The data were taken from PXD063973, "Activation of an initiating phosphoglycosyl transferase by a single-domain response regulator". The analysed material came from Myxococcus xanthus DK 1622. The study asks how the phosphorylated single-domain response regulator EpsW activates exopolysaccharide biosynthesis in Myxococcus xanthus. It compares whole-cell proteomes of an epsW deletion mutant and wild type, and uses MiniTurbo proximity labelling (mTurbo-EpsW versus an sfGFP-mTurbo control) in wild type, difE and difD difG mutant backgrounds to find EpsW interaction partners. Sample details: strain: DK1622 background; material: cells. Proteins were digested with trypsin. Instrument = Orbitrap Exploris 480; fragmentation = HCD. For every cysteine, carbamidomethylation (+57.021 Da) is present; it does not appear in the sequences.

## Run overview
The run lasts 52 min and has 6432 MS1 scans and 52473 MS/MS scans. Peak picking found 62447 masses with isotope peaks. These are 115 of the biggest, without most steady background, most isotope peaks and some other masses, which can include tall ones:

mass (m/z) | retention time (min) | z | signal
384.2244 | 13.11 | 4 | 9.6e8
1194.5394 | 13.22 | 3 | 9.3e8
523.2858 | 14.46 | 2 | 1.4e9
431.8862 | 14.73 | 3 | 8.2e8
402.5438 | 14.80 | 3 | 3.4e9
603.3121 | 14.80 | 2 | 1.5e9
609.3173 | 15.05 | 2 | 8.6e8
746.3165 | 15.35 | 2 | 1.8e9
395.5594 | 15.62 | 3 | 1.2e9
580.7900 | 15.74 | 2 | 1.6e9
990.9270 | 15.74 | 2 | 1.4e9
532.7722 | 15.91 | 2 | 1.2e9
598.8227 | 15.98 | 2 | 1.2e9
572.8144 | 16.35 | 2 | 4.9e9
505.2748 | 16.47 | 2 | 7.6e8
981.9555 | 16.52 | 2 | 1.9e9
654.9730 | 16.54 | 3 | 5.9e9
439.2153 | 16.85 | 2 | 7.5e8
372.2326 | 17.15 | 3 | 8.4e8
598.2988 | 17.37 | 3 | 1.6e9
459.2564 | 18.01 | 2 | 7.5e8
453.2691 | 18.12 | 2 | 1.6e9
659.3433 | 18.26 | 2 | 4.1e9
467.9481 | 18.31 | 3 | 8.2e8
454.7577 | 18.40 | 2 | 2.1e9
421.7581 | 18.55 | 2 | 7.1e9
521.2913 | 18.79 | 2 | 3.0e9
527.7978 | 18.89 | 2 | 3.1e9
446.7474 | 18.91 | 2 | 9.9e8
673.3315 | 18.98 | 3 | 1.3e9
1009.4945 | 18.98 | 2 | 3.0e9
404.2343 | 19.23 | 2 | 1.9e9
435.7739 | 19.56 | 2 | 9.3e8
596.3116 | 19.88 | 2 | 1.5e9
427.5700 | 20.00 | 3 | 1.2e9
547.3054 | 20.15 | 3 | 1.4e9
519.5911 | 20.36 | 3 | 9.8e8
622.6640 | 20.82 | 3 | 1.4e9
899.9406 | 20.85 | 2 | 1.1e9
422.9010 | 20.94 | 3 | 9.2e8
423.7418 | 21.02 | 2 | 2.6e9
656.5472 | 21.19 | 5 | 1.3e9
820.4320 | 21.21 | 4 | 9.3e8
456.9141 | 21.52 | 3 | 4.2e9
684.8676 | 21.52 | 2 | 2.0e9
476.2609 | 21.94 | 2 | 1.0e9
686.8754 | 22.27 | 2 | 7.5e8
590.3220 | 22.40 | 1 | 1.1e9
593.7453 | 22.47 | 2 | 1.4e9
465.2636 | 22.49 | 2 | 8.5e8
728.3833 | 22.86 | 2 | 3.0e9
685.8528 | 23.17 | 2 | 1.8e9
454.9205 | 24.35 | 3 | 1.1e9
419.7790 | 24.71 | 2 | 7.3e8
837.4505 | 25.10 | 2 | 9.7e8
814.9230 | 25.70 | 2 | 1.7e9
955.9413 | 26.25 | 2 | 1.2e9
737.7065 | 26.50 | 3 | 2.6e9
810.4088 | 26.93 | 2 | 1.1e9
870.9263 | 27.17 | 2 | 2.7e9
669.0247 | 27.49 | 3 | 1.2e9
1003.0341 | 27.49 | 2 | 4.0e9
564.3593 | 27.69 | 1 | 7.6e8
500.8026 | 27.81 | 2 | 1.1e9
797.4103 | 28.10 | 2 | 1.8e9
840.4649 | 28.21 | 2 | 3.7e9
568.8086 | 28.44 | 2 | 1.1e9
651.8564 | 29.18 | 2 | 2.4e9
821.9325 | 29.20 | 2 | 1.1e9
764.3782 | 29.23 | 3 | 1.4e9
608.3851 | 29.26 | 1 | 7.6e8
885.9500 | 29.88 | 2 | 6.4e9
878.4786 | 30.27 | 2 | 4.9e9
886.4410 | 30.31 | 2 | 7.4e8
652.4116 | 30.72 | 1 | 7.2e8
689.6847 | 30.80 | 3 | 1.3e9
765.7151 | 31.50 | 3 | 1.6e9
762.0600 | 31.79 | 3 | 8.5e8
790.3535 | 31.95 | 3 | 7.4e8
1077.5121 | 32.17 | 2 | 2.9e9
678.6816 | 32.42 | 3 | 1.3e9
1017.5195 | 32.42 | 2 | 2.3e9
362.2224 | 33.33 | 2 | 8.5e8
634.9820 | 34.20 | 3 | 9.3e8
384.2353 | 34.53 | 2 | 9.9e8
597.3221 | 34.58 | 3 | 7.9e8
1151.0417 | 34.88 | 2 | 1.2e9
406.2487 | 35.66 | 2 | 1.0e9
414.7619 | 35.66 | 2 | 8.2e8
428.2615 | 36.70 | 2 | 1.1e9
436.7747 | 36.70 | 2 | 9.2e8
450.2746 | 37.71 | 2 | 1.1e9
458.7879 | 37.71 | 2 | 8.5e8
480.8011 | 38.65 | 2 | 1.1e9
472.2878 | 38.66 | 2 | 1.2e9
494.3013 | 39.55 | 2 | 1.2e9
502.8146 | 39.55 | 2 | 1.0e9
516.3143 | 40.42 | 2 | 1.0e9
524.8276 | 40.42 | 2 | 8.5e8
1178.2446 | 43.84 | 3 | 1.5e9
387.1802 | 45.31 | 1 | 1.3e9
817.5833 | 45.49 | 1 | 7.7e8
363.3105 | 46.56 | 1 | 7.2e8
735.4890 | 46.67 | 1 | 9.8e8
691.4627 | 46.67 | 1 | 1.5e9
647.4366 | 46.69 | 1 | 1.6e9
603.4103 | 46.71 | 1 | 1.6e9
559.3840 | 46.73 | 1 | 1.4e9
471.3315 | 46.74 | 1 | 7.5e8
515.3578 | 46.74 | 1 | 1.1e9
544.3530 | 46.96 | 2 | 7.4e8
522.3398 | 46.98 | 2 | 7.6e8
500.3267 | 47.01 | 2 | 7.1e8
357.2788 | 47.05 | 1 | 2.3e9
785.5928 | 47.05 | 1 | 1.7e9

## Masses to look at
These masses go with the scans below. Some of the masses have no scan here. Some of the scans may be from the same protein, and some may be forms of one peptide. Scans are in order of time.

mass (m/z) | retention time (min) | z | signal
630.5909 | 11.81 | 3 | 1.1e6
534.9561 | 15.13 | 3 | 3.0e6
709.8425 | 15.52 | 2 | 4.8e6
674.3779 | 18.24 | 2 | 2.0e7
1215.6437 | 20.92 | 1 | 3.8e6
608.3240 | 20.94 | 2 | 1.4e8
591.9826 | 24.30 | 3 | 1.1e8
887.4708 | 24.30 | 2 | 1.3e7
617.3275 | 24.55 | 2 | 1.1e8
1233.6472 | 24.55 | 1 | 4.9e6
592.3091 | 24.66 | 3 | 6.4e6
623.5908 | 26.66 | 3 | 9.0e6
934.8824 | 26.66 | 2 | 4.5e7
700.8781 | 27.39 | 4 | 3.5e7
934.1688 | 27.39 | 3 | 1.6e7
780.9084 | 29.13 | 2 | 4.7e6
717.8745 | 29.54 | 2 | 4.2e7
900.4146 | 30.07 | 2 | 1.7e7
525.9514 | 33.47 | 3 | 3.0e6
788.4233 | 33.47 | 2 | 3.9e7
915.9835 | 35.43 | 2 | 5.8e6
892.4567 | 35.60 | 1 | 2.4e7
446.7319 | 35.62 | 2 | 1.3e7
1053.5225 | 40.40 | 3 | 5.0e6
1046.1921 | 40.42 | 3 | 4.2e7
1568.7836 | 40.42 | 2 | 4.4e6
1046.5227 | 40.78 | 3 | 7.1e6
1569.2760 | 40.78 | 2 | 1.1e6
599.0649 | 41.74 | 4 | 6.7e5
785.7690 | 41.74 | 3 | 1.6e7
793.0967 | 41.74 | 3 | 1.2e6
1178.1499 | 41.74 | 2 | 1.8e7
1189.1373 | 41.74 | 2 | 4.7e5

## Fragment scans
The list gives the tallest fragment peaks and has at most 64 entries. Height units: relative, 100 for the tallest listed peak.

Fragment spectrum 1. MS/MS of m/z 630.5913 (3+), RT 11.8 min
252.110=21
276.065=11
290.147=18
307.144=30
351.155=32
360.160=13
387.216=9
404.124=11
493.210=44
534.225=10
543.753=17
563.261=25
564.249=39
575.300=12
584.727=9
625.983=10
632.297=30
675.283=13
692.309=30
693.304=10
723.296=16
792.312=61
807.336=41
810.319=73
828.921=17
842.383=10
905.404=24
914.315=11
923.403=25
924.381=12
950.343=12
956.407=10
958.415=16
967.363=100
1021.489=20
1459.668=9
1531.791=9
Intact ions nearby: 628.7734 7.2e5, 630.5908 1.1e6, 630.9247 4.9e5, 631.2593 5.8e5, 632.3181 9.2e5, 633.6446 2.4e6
Ion assignments:
y2 +CK: 307.14
y4 +GE: 493.21
y5 +A: 564.25
y6 +Q: 692.31
y7 +D: 807.34
y8 +C: 967.36
b2 +NH: 252.11
b5 +PVD: 563.26
b6 +C: 723.30
b7 +S: 810.32
b8 +I: 923.40
b14(2+): 792.31
y6-NH3: 675.28
y8-NH3: 950.34
b8-H2O: 905.40
int. DC: 276.07
int. CDQ: 404.12
Best match: NHPVDCSICDQAGECK [99%]

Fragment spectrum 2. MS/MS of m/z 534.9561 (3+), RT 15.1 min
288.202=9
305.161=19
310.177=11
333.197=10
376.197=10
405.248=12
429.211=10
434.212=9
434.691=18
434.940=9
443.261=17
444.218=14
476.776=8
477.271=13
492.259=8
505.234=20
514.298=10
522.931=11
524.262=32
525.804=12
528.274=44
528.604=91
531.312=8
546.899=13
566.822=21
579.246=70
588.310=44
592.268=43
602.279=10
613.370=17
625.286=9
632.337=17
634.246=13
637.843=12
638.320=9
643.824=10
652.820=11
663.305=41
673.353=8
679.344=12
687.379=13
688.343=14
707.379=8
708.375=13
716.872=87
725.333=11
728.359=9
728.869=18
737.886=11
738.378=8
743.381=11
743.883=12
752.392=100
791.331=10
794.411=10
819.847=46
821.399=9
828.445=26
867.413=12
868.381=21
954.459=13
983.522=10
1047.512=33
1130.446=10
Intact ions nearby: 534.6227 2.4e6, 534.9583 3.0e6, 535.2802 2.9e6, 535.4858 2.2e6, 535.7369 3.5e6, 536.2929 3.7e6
Ion assignments:
y5: 531.31
y10: 1047.51
y10(2+): 524.26
y11(2+) +K: 588.31
y12(2+) +V: 637.84
y13(2+) +V: 687.38
y10-CH4SO: 983.52
y10-CH4SO(2+): 492.26
b3-H2O: 310.18
Best match: EVVVKPGTNM(ox)IEAAK picked at isotope +1 [70%]

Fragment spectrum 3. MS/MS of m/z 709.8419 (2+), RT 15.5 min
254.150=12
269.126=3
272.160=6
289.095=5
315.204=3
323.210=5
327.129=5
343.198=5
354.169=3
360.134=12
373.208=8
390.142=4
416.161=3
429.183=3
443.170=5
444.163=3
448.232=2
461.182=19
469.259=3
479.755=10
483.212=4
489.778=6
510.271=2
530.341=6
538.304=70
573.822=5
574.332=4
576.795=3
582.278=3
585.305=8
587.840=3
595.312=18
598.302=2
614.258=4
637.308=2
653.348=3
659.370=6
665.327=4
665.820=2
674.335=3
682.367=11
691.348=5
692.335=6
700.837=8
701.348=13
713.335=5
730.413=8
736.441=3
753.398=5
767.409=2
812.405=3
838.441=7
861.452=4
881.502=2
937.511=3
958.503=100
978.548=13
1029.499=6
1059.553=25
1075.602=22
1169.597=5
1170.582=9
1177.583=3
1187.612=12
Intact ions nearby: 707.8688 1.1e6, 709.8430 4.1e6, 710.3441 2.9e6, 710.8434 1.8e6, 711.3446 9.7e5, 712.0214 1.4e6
Ion assignments:
y6: 659.37
y7 +A: 730.41
y8 +M: 861.45
y9 +P: 958.50
y9(2+): 479.76
y10 +T: 1059.55
y11 +Q: 1187.61
b3 +ACQ: 360.13
b4 +T: 461.18
y11-H2O: 1169.60
y11-NH3: 1170.58
y11-H2O(2+): 585.31
y12-H2O(2+): 665.33
y12-NH3(2+): 665.82
b4-H2O: 443.17
precursor-H2O(2+): 700.84
int. CQ: 289.10
int. PMAE: 429.18
int. PMAEGQ: 614.26
Best match: ACQTPMAEGQVVK [99%]

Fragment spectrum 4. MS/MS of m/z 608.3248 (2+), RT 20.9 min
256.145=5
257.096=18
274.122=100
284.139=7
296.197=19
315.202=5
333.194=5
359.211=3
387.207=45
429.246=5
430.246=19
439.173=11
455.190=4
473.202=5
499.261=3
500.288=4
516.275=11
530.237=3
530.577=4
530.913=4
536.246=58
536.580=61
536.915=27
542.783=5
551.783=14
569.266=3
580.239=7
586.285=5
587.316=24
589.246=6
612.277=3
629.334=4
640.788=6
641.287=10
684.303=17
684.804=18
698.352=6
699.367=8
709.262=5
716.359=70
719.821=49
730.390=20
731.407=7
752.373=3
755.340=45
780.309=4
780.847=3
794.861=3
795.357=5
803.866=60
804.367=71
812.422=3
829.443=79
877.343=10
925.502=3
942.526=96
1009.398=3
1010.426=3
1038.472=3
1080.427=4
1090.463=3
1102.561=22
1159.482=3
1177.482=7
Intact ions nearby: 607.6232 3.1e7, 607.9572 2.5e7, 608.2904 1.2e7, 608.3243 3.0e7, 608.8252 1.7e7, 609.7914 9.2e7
Ion assignments:
y3 +APK: 315.20
y4 +N: 429.25
y5 +S: 516.28
y6 +A: 587.32
y7 +E: 716.36
y8 +I: 829.44
y9 +L: 942.53
y10 +C: 1102.56
y10(2+): 551.78
b2 +IC: 274.12
b3 +L: 387.21
b4 +I: 500.29
b5 +E: 629.33
y7-H2O: 698.35
y8-NH3: 812.42
y9-NH3: 925.50
y10-H2O(2+): 542.78
a3: 359.21
Best match: ICLIEASNAPK [99%]

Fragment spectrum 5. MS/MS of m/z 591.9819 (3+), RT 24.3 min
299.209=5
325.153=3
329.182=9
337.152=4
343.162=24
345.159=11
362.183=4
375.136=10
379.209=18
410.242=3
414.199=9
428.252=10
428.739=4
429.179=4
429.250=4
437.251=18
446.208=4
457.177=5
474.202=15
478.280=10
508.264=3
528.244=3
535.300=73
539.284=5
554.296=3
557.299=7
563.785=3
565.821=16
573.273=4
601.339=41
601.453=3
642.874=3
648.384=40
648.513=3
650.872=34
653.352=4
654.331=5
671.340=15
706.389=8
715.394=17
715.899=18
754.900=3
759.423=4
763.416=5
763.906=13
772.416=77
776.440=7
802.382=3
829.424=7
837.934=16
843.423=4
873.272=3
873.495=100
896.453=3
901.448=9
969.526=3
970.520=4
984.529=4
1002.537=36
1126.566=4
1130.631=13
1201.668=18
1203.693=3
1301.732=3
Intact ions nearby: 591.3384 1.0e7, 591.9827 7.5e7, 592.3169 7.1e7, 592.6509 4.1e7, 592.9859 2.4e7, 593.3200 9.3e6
Ion assignments:
y3 +FGR: 379.21
y4 +V: 478.28
y5 +G: 535.30
y6 +L: 648.38
y7 +Q: 776.44
y8 +P: 873.50
y8(2+): 437.25
y9 +E: 1002.54
y10 +K: 1130.63
y10(2+): 565.82
y11 +A: 1201.67
y11(2+): 601.34
y12(2+) +V: 650.87
y13(2+) +E: 715.39
y15(2+) +MN: 837.93
b3 +VMN: 345.16
b4 +E: 474.20
b5 +V: 573.27
b8 +AKE: 901.45
b10 +PQ: 1126.57
b10(2+): 563.79
y3-NH3: 362.18
y7-NH3: 759.42
y8-NH3(2+): 428.74
y9-H2O: 984.53
y13-H2O(2+): 706.39
y14-H2O(2+): 763.42
y14-NH3(2+): 763.91
y15-NH3(2+): 829.42
b4-NH3: 457.18
a4: 446.21
int. VAK: 299.21
int. NEV-H2O: 325.15
int. AKE: 329.18
int. NEV: 343.16
int. MNE: 375.14
int. NEVA: 414.20
int. EVAK: 428.25
y13(2+) iso1: 715.90
Best match: VMNEVAKEPQLGVFGR [99%]

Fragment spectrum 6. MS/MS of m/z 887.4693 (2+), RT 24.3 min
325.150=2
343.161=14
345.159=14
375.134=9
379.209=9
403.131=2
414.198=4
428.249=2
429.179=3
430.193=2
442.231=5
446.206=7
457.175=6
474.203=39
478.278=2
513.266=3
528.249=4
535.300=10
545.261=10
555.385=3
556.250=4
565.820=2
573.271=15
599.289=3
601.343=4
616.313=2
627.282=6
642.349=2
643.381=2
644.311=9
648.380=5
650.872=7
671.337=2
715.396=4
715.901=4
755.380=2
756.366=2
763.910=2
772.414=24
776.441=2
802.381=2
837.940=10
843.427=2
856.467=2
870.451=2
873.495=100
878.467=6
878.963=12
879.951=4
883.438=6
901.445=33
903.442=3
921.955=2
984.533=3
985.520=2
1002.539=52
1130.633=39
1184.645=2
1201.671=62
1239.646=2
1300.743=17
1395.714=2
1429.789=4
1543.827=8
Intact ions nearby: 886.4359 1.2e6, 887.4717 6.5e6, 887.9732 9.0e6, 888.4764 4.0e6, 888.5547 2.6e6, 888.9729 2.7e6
The same neutral mass as scan 5, in a different charge state and at about the same time. Shared peaks include scan 5's y9, y10, y10(2+), y11, y11(2+), y12(2+), y13(2+) and y15(2+).
Ion assignments:
y3 +FGR: 379.21
y4 +V: 478.28
y5 +G: 535.30
y6 +L: 648.38
y7 +Q: 776.44
y8 +P: 873.50
y9 +E: 1002.54
y10 +K: 1130.63
y10(2+): 565.82
y11 +A: 1201.67
y11(2+): 601.34
y12 +V: 1300.74
y12(2+): 650.87
y13 +E: 1429.79
y13(2+): 715.40
y14 +N: 1543.83
y15(2+) +M: 837.94
b3 +VMN: 345.16
b4 +E: 474.20
b5 +V: 573.27
b6 +A: 644.31
b8 +KE: 901.45
b11 +PQL: 1239.65
y8-NH3: 856.47
y9-H2O: 984.53
y9-NH3: 985.52
y11-NH3: 1184.65
y14-NH3(2+): 763.91
b4-NH3: 457.18
b5-NH3: 556.25
b6-NH3: 627.28
b7-NH3: 755.38
b8-H2O: 883.44
a4: 446.21
a6: 616.31
precursor-H2O(2+): 878.47
precursor-NH3(2+): 878.96
int. NEV-H2O: 325.15
int. NEV: 343.16
int. MNE: 375.13
int. NEVA: 414.20
int. EVAK: 428.25
y13(2+) iso1: 715.90
Best match: VMNEVAKEPQLGVFGR [99%]

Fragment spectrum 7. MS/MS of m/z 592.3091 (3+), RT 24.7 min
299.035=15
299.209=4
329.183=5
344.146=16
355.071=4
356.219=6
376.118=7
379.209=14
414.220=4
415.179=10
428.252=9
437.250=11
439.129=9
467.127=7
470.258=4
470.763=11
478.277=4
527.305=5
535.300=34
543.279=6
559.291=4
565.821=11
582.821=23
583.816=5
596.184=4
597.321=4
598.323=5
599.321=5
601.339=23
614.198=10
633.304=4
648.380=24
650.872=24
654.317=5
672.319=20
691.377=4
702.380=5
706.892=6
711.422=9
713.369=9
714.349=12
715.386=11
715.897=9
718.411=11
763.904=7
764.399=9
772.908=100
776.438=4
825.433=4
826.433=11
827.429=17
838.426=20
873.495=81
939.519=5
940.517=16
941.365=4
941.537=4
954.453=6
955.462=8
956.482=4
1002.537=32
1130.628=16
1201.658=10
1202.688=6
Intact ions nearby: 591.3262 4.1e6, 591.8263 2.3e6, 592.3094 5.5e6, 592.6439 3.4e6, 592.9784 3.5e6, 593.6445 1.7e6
Relative to scan 6, the neutral mass is about 0.98 Da heavier. The peaks in common include that scan's y8, y9, y10, y10(2+), y11, y11(2+), y12(2+) and y13(2+). Moved by the same mass, divided by the ion's charge: scan 6's y15(2+) to 838.43.
Ion assignments:
y3 +FGR: 379.21
y4 +V: 478.28
y5 +G: 535.30
y6 +L: 648.38
y7 +Q: 776.44
y8 +P: 873.50
y8(2+): 437.25
y9 +E: 1002.54
y10 +K: 1130.63
y10(2+): 565.82
y11 +A: 1201.66
y11(2+): 601.34
y12(2+) +V: 650.87
y13(2+) +E: 715.39
y14(2+) +N(deam): 772.91
y15(2+) +M: 838.43
y15(3+): 559.29
y14-H2O(2+): 763.90
y14-NH3(2+): 764.40
int. VAK: 299.21
int. AKE: 329.18
int. N(deam)EV: 344.15
int. MN(deam)E: 376.12
int. N(deam)EVA: 415.18
int. EVAK: 428.25
Best match: VMN(deam)EVAKEPQLGVFGR [98%]

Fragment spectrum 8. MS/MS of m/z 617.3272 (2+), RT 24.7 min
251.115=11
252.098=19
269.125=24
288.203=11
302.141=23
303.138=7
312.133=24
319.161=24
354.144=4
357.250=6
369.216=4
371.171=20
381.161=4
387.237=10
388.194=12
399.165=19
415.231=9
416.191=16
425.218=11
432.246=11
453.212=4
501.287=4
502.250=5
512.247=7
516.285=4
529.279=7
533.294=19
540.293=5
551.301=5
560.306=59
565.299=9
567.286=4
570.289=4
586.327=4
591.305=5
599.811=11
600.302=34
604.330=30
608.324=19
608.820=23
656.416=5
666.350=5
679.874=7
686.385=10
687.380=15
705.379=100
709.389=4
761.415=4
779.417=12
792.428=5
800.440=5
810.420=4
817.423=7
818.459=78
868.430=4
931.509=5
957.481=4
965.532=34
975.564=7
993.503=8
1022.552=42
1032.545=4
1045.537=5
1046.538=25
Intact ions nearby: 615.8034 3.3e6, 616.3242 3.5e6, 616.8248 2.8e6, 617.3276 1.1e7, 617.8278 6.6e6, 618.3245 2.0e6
Ion assignments:
y3 +DGK: 319.16
y4 +I: 432.25
y5 +T: 533.29
y6 +A: 604.33
y7 +T: 705.38
y8 +I: 818.46
y9 +F: 965.53
y10 +G: 1022.55
y11(2+) +P: 560.31
b3 +NPG: 269.13
b4 +F: 416.19
b5 +I: 529.28
y11-H2O(2+): 551.30
b3-H2O: 251.12
b3-NH3: 252.10
b4-NH3: 399.17
b5-NH3: 512.25
precursor-H2O(2+): 608.32
precursor-NH3(2+): 608.82
int. PGFI: 415.23
int. PGFIT: 516.29
Best match: NPGFITATIDGK [99%]

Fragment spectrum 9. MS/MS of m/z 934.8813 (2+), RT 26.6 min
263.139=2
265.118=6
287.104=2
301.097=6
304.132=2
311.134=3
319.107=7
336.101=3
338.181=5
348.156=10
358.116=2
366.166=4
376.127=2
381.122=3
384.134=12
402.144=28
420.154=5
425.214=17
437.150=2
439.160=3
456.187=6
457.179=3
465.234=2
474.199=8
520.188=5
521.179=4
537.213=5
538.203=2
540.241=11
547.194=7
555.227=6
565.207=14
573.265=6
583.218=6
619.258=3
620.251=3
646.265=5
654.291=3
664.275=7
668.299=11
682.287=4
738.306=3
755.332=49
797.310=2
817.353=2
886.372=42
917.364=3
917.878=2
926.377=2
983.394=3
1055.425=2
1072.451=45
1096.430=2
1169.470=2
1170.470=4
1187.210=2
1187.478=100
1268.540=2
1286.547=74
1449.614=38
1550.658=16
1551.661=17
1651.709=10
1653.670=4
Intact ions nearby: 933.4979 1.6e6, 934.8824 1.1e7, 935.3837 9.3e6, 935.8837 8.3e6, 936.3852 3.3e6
Ion assignments:
y2 +YR: 338.18
y3 +S: 425.21
y4 +D: 540.24
y5 +Q: 668.30
y6 +S: 755.33
y7 +M: 886.37
y8 +W: 1072.45
y9 +D: 1187.48
y10 +V: 1286.55
y11 +Y: 1449.61
y12 +T: 1550.66
y13 +T: 1651.71
b3 +GCT: 319.11
b4 +T: 420.15
b5 +Y: 583.22
b6 +V: 682.29
b7 +D: 797.31
b8 +W: 983.39
y6-NH3: 738.31
y8-NH3: 1055.43
y9-H2O: 1169.47
y10-H2O: 1268.54
y13-H2O(2+): 817.35
b3-H2O: 301.10
b4-H2O: 402.14
b5-H2O: 565.21
b6-H2O: 664.28
b9-H2O: 1096.43
a6: 654.29
precursor-NH3(2+): 926.38
int. YV: 263.14
int. TY: 265.12
int. TTY-H2O: 348.16
int. TTY: 366.17
int. TTYV: 465.23
int. DWMS: 520.19
y12 iso1: 1551.66
Best match: GCTTYVDWMSQDSYR [99%]

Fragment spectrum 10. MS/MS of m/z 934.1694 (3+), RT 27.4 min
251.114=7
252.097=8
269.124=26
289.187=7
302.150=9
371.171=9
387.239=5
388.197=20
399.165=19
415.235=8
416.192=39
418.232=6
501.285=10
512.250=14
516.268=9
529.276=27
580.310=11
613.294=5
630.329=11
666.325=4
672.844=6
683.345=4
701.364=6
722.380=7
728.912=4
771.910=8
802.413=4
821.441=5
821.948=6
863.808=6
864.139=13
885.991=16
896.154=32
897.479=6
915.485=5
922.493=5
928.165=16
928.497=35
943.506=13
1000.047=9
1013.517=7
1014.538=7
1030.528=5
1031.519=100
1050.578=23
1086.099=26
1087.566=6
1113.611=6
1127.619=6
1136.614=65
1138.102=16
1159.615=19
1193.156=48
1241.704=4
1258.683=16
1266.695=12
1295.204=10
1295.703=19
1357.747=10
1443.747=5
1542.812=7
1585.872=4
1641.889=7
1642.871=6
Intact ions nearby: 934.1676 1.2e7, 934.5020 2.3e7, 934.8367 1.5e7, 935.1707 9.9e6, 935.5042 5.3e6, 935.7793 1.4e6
Relative to scan 8, this peptide measures about 1566.85 Da heavier. Shared peaks include scan 8's b3, b4 and b5.
Ion assignments:
y3 +AAK: 289.19
y4 +E: 418.23
y10: 1031.52
y10(2+): 516.27
y11 +K: 1159.62
y11(2+): 580.31
y12 +V: 1258.68
y13 +V: 1357.75
y14(2+) +V: 728.91
y15 +E: 1585.87
y17(2+) +GK: 885.99
y18(2+) +D: 943.51
y19(2+) +I: 1000.05
y20(2+) +T: 1050.58
y21(2+) +A: 1086.10
y22(2+) +T: 1136.61
y23(2+) +I: 1193.16
y24(2+) +F: 1266.70
y25(2+) +G: 1295.20
y25(3+): 863.81
y26(3+) +P: 896.15
b3 +NPG: 269.12
b4 +F: 416.19
b5 +I: 529.28
b6 +T: 630.33
b7 +A: 701.36
b8 +T: 802.41
b9 +I: 915.49
b10 +D: 1030.53
b13(2+) +GKE: 672.84
b14 +V: 1443.75
b14(2+): 722.38
b15 +V: 1542.81
b15(2+): 771.91
b16 +V: 1641.89
b16(2+): 821.44
y10-H2O: 1013.52
y22-H2O(2+): 1127.62
b3-H2O: 251.11
b3-NH3: 252.10
b4-NH3: 399.17
b5-NH3: 512.25
b6-NH3: 613.29
b7-H2O: 683.35
b9-H2O: 897.48
a4: 388.20
a5: 501.29
precursor-H2O(3+): 928.17
precursor-NH3(3+): 928.50
int. PGF: 302.15
int. PGFI: 415.24
b16(2+) iso1: 821.95
y25(3+) iso1: 864.14
y25(2+) iso1: 1295.70
Best match: NPGFITATIDGKEVVVKPGTNMIEAAK [99%]

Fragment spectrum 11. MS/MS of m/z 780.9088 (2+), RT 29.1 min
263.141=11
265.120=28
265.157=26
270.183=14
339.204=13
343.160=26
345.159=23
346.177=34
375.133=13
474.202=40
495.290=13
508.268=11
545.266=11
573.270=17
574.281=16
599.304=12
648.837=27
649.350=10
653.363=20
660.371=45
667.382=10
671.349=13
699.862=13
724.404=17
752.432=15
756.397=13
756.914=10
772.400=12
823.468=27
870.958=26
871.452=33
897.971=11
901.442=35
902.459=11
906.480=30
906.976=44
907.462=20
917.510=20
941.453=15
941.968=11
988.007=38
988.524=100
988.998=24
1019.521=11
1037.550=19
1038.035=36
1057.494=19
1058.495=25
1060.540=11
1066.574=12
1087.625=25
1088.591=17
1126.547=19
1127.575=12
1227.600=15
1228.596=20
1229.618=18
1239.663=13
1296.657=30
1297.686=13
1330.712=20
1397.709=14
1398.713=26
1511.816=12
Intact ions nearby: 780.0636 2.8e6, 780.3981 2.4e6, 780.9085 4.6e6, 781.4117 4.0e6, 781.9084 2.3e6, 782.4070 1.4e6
Against scan 5, the neutral mass is about 213.12 Da lighter. The peaks in common include scan 5's b3, b4, b5, b8 and b10. Moved by the same mass: scan 5's y4 to 265.16 (y2 here), y8 to 660.37 (y6 here), y10 to 917.51 (y8 here).
Ion assignments:
y2 +VF: 265.16
y6: 660.37
y8 +KE: 917.51
y10 +VA: 1087.63
y12 +NE: 1330.71
b3 +VMN: 345.16
b4 +E: 474.20
b5 +V: 573.27
b7 +AK: 772.40
b8 +E: 901.44
b10 +PQ: 1126.55
b11 +L: 1239.66
b12 +G: 1296.66
b12(2+): 648.84
int. LGV: 270.18
int. PQL: 339.20
int. NEV: 343.16
int. MNE: 375.13
int. PQLGV: 495.29
Best match: VMNEVAKEPQLGVF [99%]

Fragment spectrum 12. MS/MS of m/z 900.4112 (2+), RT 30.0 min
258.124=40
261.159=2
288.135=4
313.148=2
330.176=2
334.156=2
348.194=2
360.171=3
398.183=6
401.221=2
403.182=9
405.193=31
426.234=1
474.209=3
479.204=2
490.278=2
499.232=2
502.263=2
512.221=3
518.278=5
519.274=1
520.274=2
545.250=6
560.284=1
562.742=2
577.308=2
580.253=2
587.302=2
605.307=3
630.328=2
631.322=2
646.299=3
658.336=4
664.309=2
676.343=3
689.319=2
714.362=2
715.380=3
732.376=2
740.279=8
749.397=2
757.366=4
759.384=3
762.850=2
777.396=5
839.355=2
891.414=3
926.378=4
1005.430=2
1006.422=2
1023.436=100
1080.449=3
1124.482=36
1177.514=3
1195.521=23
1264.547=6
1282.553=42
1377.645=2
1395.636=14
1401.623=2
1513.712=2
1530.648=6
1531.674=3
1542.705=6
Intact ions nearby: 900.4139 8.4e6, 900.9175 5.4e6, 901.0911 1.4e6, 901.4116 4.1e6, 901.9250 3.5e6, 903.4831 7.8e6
Ion assignments:
y4: 479.20
y5 +T: 580.25
y6 +C: 740.28
y7 +V: 839.36
y8 +S: 926.38
y9 +P: 1023.44
y9(2+): 512.22
y10 +T: 1124.48
y10(2+): 562.74
y11 +A: 1195.52
y12 +S: 1282.55
y13 +L: 1395.64
y14 +F: 1542.71
b2 +AW: 258.12
b3 +F: 405.19
b4 +L: 518.28
b5 +S: 605.31
b6 +A: 676.34
b7 +T: 777.40
y9-H2O: 1005.43
y11-H2O: 1177.51
y12-H2O: 1264.55
y13-H2O(2+): 689.32
y14-H2O(2+): 762.85
b5-H2O: 587.30
b6-H2O: 658.34
b7-H2O: 759.38
a7: 749.40
precursor-H2O(2+): 891.41
int. FL: 261.16
int. WF: 334.16
int. FLS: 348.19
Best match: AWFLSATPSVCTGCSR [99%]

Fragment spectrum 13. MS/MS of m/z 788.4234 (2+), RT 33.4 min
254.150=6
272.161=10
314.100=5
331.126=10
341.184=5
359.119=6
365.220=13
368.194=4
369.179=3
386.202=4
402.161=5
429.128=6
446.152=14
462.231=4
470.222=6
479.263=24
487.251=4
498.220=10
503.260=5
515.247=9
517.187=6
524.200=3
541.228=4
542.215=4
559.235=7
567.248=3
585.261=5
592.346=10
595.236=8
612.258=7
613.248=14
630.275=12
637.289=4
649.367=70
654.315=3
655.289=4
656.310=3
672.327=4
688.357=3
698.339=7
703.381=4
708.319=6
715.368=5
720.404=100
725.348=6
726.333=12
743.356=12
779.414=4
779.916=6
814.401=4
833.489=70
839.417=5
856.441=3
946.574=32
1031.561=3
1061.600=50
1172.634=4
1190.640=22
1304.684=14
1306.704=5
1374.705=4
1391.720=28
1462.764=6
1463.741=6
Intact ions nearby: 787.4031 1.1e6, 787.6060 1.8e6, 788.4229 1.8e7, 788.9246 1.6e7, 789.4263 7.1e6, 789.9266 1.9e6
Ion assignments:
y3 +FAK: 365.22
y4 +N: 479.26
y5 +L: 592.35
y6 +G: 649.37
y7 +A: 720.40
y8 +L: 833.49
y9 +L: 946.57
y10 +D: 1061.60
y11 +E: 1190.64
y12 +N: 1304.68
y13 +S: 1391.72
y14 +A: 1462.76
b3 +LAS: 272.16
b4 +N: 386.20
b5 +E: 515.25
b6 +D: 630.28
b7 +L: 743.36
b8 +L: 856.44
y4-NH3: 462.23
y7-NH3: 703.38
y11-H2O: 1172.63
y13-NH3: 1374.71
b3-H2O: 254.15
b4-H2O: 368.19
b4-NH3: 369.18
b5-NH3: 498.22
b6-H2O: 612.26
b6-NH3: 613.25
b7-H2O: 725.35
b7-NH3: 726.33
b8-NH3: 839.42
a5: 487.25
a7: 715.37
precursor-H2O(2+): 779.41
precursor-NH3(2+): 779.92
int. SNE: 331.13
int. NED: 359.12
int. ASNE: 402.16
int. SNED: 446.15
Best match: LASNEDLLAGLNFAK [99%]

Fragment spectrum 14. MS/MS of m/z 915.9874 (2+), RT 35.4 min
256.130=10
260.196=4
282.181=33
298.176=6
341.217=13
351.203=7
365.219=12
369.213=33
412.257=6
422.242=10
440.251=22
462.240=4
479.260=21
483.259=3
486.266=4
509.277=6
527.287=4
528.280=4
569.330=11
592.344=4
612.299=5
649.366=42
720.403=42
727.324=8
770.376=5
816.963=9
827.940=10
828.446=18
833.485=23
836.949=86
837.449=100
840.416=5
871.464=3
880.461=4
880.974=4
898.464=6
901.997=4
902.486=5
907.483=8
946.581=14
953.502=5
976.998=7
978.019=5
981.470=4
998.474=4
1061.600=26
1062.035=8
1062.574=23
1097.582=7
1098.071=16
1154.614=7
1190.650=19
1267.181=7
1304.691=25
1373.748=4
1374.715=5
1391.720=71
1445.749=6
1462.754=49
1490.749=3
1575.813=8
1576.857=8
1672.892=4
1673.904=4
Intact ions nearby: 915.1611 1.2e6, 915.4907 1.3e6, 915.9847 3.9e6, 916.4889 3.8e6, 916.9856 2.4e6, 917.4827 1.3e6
Against scan 13, the neutral mass is about 255.13 Da heavier. Recurring here: that scan's y7, y8, y9, y10, y11, y12, y13 and y14. Shifted by that mass: that scan's b3 to 527.29 (b6 here), b5 to 770.38 (b8 here), b7 to 998.47 (b10 here).
Ion assignments:
y3 +FAK: 365.22
y4 +N: 479.26
y5 +L: 592.34
y6 +G: 649.37
y7 +A: 720.40
y8 +L: 833.49
y9 +L: 946.58
y10 +D: 1061.60
y11 +E: 1190.65
y12 +N: 1304.69
y13 +S: 1391.72
y14 +A: 1462.75
y16 +PL: 1672.89
y16(2+): 836.95
y17(2+) +S: 880.46
b3 +ASP: 256.13
b4 +L: 369.21
b5 +A: 440.25
b6 +S: 527.29
b8 +NE: 770.38
b10 +DL: 998.47
y4-NH3: 462.24
y16-H2O(2+): 827.94
y16-NH3(2+): 828.45
y17-H2O(2+): 871.46
b4-H2O: 351.20
b5-H2O: 422.24
b6-H2O: 509.28
a4: 341.22
a5: 412.26
precursor-NH3(2+): 907.48
int. PLA: 282.18
int. SPL: 298.18
int. PLASN: 483.26
int. PLASNE: 612.30
y16(2+) iso1: 837.45
y16 iso1: 1673.90
Best match: ASPLASNEDLLAGLNFAK [99%]

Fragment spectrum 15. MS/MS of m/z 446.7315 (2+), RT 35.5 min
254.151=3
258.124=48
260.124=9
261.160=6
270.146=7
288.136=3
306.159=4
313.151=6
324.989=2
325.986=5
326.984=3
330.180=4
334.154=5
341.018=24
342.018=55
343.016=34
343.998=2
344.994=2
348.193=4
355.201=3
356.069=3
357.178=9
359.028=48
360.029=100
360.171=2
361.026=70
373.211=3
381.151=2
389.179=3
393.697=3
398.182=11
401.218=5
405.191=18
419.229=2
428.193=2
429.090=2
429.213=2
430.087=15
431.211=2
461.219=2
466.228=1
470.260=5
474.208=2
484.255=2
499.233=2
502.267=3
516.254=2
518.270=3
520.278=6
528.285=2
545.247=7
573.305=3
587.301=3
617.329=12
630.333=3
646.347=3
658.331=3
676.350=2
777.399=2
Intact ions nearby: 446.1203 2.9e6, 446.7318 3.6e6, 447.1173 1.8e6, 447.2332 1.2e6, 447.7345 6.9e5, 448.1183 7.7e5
Compared with scan 12, this peptide measures about 907.36 Da lighter. Recurring here: that scan's b2, b3, b4, b6 and b7.
Ion assignments:
b2 +AW: 258.12
b3 +F: 405.19
b4 +L: 518.27
b6 +SA: 676.35
b7 +T: 777.40
y3-H2O: 270.15
y4-H2O: 357.18
y5-H2O: 470.26
y6-H2O: 617.33
b5-H2O: 587.30
b6-H2O: 658.33
Best match: AWFLSATP [95%]

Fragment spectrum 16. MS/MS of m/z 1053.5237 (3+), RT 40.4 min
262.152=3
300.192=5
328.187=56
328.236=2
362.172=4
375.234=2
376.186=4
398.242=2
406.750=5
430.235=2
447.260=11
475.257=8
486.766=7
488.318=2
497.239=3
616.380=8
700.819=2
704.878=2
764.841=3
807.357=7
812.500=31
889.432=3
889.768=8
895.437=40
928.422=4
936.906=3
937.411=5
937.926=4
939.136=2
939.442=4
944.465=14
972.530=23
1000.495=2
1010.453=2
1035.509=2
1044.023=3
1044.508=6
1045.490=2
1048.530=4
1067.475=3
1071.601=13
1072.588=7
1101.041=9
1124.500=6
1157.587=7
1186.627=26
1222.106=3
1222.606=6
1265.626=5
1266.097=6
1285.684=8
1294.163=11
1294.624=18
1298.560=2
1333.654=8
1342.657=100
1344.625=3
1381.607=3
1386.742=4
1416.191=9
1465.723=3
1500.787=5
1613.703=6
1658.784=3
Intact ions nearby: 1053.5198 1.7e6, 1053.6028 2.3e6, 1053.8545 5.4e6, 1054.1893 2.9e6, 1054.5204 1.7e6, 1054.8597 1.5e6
Ion assignments: -
Best match: no peptide assigned

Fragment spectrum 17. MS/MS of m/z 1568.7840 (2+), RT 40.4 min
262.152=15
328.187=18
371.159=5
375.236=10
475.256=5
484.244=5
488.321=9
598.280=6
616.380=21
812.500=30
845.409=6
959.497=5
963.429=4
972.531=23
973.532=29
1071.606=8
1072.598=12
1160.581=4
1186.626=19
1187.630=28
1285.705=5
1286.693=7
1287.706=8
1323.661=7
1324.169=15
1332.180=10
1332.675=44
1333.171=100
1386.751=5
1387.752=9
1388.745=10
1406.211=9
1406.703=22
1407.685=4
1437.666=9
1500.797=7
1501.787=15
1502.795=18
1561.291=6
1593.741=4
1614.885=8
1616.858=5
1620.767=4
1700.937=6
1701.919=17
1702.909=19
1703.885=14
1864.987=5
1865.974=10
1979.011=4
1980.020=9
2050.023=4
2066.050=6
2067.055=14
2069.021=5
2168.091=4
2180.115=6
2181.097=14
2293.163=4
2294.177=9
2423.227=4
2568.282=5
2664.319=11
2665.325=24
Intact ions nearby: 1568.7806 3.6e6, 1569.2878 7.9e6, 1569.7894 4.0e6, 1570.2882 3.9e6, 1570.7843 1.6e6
Ion assignments:
y2 +SR: 262.15
y3 +L: 375.24
y4 +L: 488.32
y6 +GA: 616.38
y8 +PV: 812.50
y9 +C: 972.53
y10 +V: 1071.61
y11 +D: 1186.63
y12 +V: 1285.71
y13 +T: 1386.75
y14 +N: 1500.80
b3 +IDV: 328.19
b4 +F: 475.26
b8: 845.41
int. PGSE: 371.16
int. PGSEL: 484.24
Best match: IDVFPGSELNSNYSLNTVDVCPVGALLSR [99%]

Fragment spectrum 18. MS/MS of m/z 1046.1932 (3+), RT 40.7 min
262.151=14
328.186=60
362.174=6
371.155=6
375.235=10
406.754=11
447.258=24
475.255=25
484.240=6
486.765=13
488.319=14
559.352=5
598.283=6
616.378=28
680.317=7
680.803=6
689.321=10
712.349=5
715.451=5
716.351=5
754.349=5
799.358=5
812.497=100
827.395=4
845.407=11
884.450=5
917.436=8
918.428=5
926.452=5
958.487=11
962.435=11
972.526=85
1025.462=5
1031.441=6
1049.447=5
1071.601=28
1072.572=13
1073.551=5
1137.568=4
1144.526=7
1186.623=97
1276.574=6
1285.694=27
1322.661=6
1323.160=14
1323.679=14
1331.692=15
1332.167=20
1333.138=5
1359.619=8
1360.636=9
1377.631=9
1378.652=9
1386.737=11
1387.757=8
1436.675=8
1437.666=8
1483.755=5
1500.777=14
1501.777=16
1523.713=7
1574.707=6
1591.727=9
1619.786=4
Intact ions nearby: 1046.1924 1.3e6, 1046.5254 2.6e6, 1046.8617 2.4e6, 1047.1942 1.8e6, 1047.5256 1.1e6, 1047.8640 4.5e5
The same neutral mass as scan 17, in a different charge state and at about the same time. Shared peaks include that scan's y6, y8, y9, y10, y11, y12, y13 and y14.
Ion assignments:
y2 +SR: 262.15
y3 +L: 375.24
y4 +L: 488.32
y5 +A: 559.35
y6 +G: 616.38
y7 +V: 715.45
y8 +P: 812.50
y8(2+): 406.75
y9 +C: 972.53
y9(2+): 486.77
y10 +V: 1071.60
y11 +D: 1186.62
y12 +V: 1285.69
y13 +T: 1386.74
y14 +N: 1500.78
b3 +IDV: 328.19
b4 +F: 475.26
b7 +PGS: 716.35
b8 +E: 845.41
b9 +L: 958.49
b13: 1436.68
b14 +S: 1523.71
y14-NH3: 1483.76
y21-H2O(2+): 1137.57
y25-H2O(2+): 1322.66
y25-NH3(2+): 1323.16
b8-H2O: 827.40
a4: 447.26
int. PGSE: 371.16
int. PGSEL: 484.24
int. PGSELN: 598.28
b13 iso1: 1437.67
y14 iso1: 1501.78
Best match: IDVFPGSELNSNYSLNTVDVCPVGALLSR [99%]

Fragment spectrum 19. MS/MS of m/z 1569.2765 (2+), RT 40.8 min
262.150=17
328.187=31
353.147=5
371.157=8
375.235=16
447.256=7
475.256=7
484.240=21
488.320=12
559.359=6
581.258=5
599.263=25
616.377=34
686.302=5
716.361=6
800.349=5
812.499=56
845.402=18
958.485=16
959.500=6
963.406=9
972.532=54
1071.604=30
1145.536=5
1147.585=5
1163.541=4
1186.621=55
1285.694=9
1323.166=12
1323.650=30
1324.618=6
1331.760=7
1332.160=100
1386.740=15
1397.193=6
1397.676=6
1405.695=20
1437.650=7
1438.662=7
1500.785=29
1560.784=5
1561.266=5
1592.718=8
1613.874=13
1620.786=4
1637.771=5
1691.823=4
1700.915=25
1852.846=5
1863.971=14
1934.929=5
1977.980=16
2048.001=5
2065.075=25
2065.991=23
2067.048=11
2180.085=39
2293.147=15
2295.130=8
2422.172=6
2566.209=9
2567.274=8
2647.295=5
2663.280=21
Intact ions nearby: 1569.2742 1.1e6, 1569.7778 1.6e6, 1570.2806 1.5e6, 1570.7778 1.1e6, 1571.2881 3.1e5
Relative to scan 18, this peptide measures about 0.98 Da heavier. The peaks in common include that scan's y6, y8, y9, y10, y11, y12, y13 and y14. Moved by the same mass: that scan's b13 to 1437.65.
Ion assignments:
y2 +SR: 262.15
y3 +L: 375.24
y4 +L: 488.32
y5 +A: 559.36
y6 +G: 616.38
y8 +PV: 812.50
y9 +C: 972.53
y10 +V: 1071.60
y11 +D: 1186.62
y12 +V: 1285.69
y13 +T: 1386.74
y14 +N: 1500.79
y15 +L: 1613.87
y16 +S: 1700.92
y17 +Y: 1863.97
y19 +SN(deam): 2065.99
y20 +N: 2180.09
y21 +L: 2293.15
y22 +E: 2422.17
y24 +GS: 2566.21
y25 +P: 2663.28
y25(2+): 1332.16
y26(2+) +F: 1405.70
b3 +IDV: 328.19
b4 +F: 475.26
b7 +PGS: 716.36
b8 +E: 845.40
b9 +L: 958.49
b13: 1437.65
b15 +SL: 1637.77
b17 +NT: 1852.85
y19-H2O: 2048.00
y25-H2O(2+): 1323.17
y25-NH3(2+): 1323.65
y26-NH3(2+): 1397.19
b18-NH3: 1934.93
precursor-NH3(2+): 1560.78
int. PGSE: 371.16
int. PGSEL: 484.24
b13 iso1: 1438.66
Best match: IDVFPGSELNSN(deam)YSLNTVDVCPVGALLSR [65%]; IDVFPGSELN(deam)SNYSLNTVDVCPVGALLSR [30%]
Same sequence; the site is what is uncertain.

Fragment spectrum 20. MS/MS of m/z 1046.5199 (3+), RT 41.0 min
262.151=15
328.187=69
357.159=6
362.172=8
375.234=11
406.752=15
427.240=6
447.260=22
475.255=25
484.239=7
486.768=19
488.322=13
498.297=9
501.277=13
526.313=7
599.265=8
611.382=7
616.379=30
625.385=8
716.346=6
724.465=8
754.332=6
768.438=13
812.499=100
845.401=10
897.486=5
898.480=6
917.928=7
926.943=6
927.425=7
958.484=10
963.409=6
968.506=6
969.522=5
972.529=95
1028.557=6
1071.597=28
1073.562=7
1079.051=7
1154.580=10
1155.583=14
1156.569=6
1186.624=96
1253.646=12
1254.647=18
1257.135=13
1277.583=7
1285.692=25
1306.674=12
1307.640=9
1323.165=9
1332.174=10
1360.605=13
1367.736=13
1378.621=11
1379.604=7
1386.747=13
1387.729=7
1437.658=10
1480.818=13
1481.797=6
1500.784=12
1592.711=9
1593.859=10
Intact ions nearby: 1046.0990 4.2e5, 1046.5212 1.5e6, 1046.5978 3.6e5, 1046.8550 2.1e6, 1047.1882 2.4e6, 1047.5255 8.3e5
Compared with scan 18, the neutral mass is about 0.98 Da heavier. Shared peaks include that scan's y8(2+), y9, y9(2+), y10, y11, y12, y13 and y14. Moved by the same mass: scan 18's b13 to 1437.66.
Ion assignments:
y2 +SR: 262.15
y3 +L: 375.23
y4 +L: 488.32
y6 +GA: 616.38
y8 +PV: 812.50
y8(2+): 406.75
y9 +C: 972.53
y9(2+): 486.77
y10 +V: 1071.60
y11 +D: 1186.62
y12 +V: 1285.69
y13 +T: 1386.75
y14 +N: 1500.78
b3 +IDV: 328.19
b4 +F: 475.26
b8: 845.40
b9 +L: 958.48
b13: 1437.66
a4: 447.26
int. VCP: 357.16
int. DVF: 362.17
int. PGSEL: 484.24
Best match: IDVFPGSELNSN(deam)YSLNTVDVCPVGALLSR [50%]; IDVFPGSELN(deam)SNYSLNTVDVCPVGALLSR [45%]
Same sequence; the site is what is uncertain.

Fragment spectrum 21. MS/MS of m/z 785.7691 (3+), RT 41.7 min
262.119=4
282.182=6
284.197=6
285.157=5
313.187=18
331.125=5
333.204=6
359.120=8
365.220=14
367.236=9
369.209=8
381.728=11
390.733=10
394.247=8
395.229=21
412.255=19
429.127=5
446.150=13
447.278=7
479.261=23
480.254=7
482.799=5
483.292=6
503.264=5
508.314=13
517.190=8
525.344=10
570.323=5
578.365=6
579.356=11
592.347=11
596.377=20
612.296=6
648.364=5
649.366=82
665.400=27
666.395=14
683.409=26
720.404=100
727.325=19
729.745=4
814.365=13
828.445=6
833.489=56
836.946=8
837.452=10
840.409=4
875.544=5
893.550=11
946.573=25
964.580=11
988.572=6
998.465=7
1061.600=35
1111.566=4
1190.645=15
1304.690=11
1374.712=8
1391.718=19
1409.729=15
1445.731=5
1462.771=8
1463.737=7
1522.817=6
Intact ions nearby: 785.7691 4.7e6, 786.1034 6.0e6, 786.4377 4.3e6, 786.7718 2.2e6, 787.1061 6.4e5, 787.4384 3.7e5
Relative to scan 14, the neutral mass is about 524.33 Da heavier. The peaks in common include that scan's y7, y8, y9, y10, y11, y12, y13 and y16(2+). Shifted by that mass: scan 14's b4 to 893.55 (b9 here), b5 to 964.58 (b10 here), b10 to 1522.82 (b15 here).
Ion assignments:
y3 +FAK: 365.22
y4 +N: 479.26
y5 +L: 592.35
y6 +G: 649.37
y7 +A: 720.40
y8 +L: 833.49
y9 +L: 946.57
y10 +D: 1061.60
y11 +E: 1190.65
y12 +N: 1304.69
y13 +S: 1391.72
y16(2+) +PLA: 836.95
b3 +QLA: 313.19
b4 +V: 412.26
b5 +L: 525.34
b6 +A: 596.38
b7 +S: 683.41
b9 +PL: 893.55
b10 +A: 964.58
b14: 1409.73
b15 +L: 1522.82
y14-NH3: 1445.73
y16-NH3(2+): 828.45
b4-H2O: 394.25
b4-NH3: 395.23
b5-NH3: 508.31
b6-H2O: 578.37
b6-NH3: 579.36
b7-H2O: 665.40
b9-H2O: 875.54
int. NF: 262.12
int. PLA: 282.18
int. LAV: 284.20
int. GLN: 285.16
int. SNE: 331.13
int. NED: 359.12
int. SNED: 446.15
int. PLASNE: 612.30
y16(2+) iso1: 837.45
Best match: QLAVLASPLASNEDLLAGLNFAK [99%]

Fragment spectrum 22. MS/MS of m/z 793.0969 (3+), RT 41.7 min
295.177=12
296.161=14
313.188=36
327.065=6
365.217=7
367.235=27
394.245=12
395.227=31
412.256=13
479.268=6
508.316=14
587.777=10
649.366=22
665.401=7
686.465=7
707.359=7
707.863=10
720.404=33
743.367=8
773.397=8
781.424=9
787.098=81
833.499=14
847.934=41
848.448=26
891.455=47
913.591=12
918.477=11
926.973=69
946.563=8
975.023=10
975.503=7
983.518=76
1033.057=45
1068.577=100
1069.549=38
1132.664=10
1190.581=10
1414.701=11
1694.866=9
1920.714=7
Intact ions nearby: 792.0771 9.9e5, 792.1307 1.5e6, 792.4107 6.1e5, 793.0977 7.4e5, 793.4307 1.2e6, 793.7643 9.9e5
Compared with scan 21, the neutral mass is about 21.98 Da heavier. Recurring here: scan 21's b3, b4, y3, y4, y6, y7, y8 and y9. Shifted by that mass, divided by the ion's charge: scan 21's y16(2+) to 847.93.
Ion assignments:
y3 +FAK: 365.22
y4 +N: 479.27
y6 +GL: 649.37
y7 +A: 720.40
y8 +L: 833.50
y9 +L: 946.56
y13(2+): 707.36
y16 +PLA: 1694.87
y16(2+): 847.93
y17(2+) +S: 891.46
y18(2+) +A: 926.97
y19(2+) +L: 983.52
y20(2+) +V: 1033.06
y21(2+) +A: 1068.58
b3 +QLA: 313.19
b4 +V: 412.26
y18-NH3(2+): 918.48
b3-H2O: 295.18
b3-NH3: 296.16
b4-H2O: 394.25
b4-NH3: 395.23
b5-NH3: 508.32
b7-H2O: 665.40
b14-NH3: 1414.70
precursor-H2O(3+): 787.10
y13(2+) iso1: 707.86
Best match: QLAVLASPLASNEDLLAGLNFAK, carrying a sodium ion in place of a proton (+21.982 Da) at an undetermined site [90%]

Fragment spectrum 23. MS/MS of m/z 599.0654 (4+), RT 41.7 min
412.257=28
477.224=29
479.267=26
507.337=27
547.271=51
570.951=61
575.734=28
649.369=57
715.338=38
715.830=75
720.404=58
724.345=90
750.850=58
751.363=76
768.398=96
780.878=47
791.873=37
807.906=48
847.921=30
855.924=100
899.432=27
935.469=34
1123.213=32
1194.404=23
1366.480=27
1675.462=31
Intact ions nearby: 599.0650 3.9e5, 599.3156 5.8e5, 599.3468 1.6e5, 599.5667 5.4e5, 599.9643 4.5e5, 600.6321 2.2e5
Ion assignments:
y4: 479.27
y6 +GL: 649.37
y7 +A: 720.40
y13(2+): 715.34
y14(2+) +A: 750.85
y16(2+) +PL: 855.92
y17(2+) +S: 899.43
b4: 412.26
b5-H2O: 507.34
Best match: QLAVLASPLASNEDLLAGLNFAK, carrying a calcium ion in place of two protons (+37.947 Da) at an undetermined site [40%]

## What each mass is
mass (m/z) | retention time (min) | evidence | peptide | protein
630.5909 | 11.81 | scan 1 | NHPVDCSICDQAGECK | 2Fe-2S iron-sulfur cluster binding domain-containing protein (A0A7Y4ILJ2)
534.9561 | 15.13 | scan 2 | EVVVKPGTNM(ox)IEAAK picked at isotope +1 (uncertain) | 2Fe-2S iron-sulfur cluster binding domain-containing protein (A0A7Y4ILJ2), if the peptide is right
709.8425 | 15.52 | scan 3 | ACQTPMAEGQVVK | 2Fe-2S iron-sulfur cluster binding domain-containing protein (A0A7Y4ILJ2)
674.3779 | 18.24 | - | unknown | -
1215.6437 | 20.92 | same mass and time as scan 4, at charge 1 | ICLIEASNAPK | 2Fe-2S iron-sulfur cluster binding domain-containing protein (A0A7Y4ILJ2)
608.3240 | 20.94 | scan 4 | ICLIEASNAPK | 2Fe-2S iron-sulfur cluster binding domain-containing protein (A0A7Y4ILJ2)
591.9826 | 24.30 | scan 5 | VMNEVAKEPQLGVFGR | 2Fe-2S iron-sulfur cluster binding domain-containing protein (A0A7Y4ILJ2)
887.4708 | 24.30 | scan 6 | VMNEVAKEPQLGVFGR | 2Fe-2S iron-sulfur cluster binding domain-containing protein (A0A7Y4ILJ2)
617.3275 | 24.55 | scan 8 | NPGFITATIDGK | 2Fe-2S iron-sulfur cluster binding domain-containing protein (A0A7Y4ILJ2)
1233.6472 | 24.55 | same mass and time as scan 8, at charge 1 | NPGFITATIDGK | 2Fe-2S iron-sulfur cluster binding domain-containing protein (A0A7Y4ILJ2)
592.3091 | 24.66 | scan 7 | VMN(deam)EVAKEPQLGVFGR | 2Fe-2S iron-sulfur cluster binding domain-containing protein (A0A7Y4ILJ2)
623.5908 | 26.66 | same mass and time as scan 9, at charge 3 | GCTTYVDWMSQDSYR | 2Fe-2S iron-sulfur cluster binding domain-containing protein (A0A7Y4ILJ2)
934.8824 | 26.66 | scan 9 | GCTTYVDWMSQDSYR | 2Fe-2S iron-sulfur cluster binding domain-containing protein (A0A7Y4ILJ2)
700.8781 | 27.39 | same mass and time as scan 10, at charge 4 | NPGFITATIDGKEVVVKPGTNMIEAAK | 2Fe-2S iron-sulfur cluster binding domain-containing protein (A0A7Y4ILJ2)
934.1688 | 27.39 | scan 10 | NPGFITATIDGKEVVVKPGTNMIEAAK | 2Fe-2S iron-sulfur cluster binding domain-containing protein (A0A7Y4ILJ2)
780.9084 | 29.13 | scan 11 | VMNEVAKEPQLGVF | 2Fe-2S iron-sulfur cluster binding domain-containing protein (A0A7Y4ILJ2)
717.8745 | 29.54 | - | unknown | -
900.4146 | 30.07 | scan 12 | AWFLSATPSVCTGCSR | 2Fe-2S iron-sulfur cluster binding domain-containing protein (A0A7Y4ILJ2)
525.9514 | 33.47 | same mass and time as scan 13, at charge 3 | LASNEDLLAGLNFAK | 2Fe-2S iron-sulfur cluster binding domain-containing protein (A0A7Y4ILJ2)
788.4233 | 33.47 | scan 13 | LASNEDLLAGLNFAK | 2Fe-2S iron-sulfur cluster binding domain-containing protein (A0A7Y4ILJ2)
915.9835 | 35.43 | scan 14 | ASPLASNEDLLAGLNFAK | 2Fe-2S iron-sulfur cluster binding domain-containing protein (A0A7Y4ILJ2)
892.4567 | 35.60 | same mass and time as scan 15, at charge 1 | AWFLSATP | 2Fe-2S iron-sulfur cluster binding domain-containing protein (A0A7Y4ILJ2)
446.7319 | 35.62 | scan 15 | AWFLSATP | 2Fe-2S iron-sulfur cluster binding domain-containing protein (A0A7Y4ILJ2)
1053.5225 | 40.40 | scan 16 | unknown | -
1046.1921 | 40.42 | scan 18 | IDVFPGSELNSNYSLNTVDVCPVGALLSR | 2Fe-2S iron-sulfur cluster binding domain-containing protein (A0A7Y4ILJ2)
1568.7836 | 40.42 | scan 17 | IDVFPGSELNSNYSLNTVDVCPVGALLSR | 2Fe-2S iron-sulfur cluster binding domain-containing protein (A0A7Y4ILJ2)
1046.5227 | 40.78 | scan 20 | IDVFPGSELNSN(deam)YSLNTVDVCPVGALLSR (site uncertain) | 2Fe-2S iron-sulfur cluster binding domain-containing protein (A0A7Y4ILJ2)
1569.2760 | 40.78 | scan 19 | IDVFPGSELNSN(deam)YSLNTVDVCPVGALLSR (site uncertain) | 2Fe-2S iron-sulfur cluster binding domain-containing protein (A0A7Y4ILJ2)
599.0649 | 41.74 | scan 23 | QLAVLASPLASNEDLLAGLNFAK plus a calcium ion in place of two protons (+37.947 Da), site not determined (only a guess) | 2Fe-2S iron-sulfur cluster binding domain-containing protein (A0A7Y4ILJ2), if the peptide is right
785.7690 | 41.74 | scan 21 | QLAVLASPLASNEDLLAGLNFAK | 2Fe-2S iron-sulfur cluster binding domain-containing protein (A0A7Y4ILJ2)
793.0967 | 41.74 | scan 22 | QLAVLASPLASNEDLLAGLNFAK, carrying a sodium ion in place of a proton (+21.982 Da) at an undetermined site | 2Fe-2S iron-sulfur cluster binding domain-containing protein (A0A7Y4ILJ2)
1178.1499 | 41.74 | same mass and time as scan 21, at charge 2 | QLAVLASPLASNEDLLAGLNFAK | 2Fe-2S iron-sulfur cluster binding domain-containing protein (A0A7Y4ILJ2)
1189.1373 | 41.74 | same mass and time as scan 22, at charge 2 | QLAVLASPLASNEDLLAGLNFAK + a sodium ion in place of a proton (+21.982 Da) (site open) | 2Fe-2S iron-sulfur cluster binding domain-containing protein (A0A7Y4ILJ2)

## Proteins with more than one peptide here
- Scans 1, 3, 4, 5, 6, 7, 8, 9, 10, 11, 12, 13, 14, 15, 17, 18, 19, 20, 21 and 22: 14 peptides of 2Fe-2S iron-sulfur cluster binding domain-containing protein (HNV28_23970, A0A7Y4ILJ2). These scans cover residues 72-98, 121-131, 135-147, 167-182, 230-245, 251-279, 287-317 and 387-409 of its 626 residues. Scans 2 and 23 may belong here too.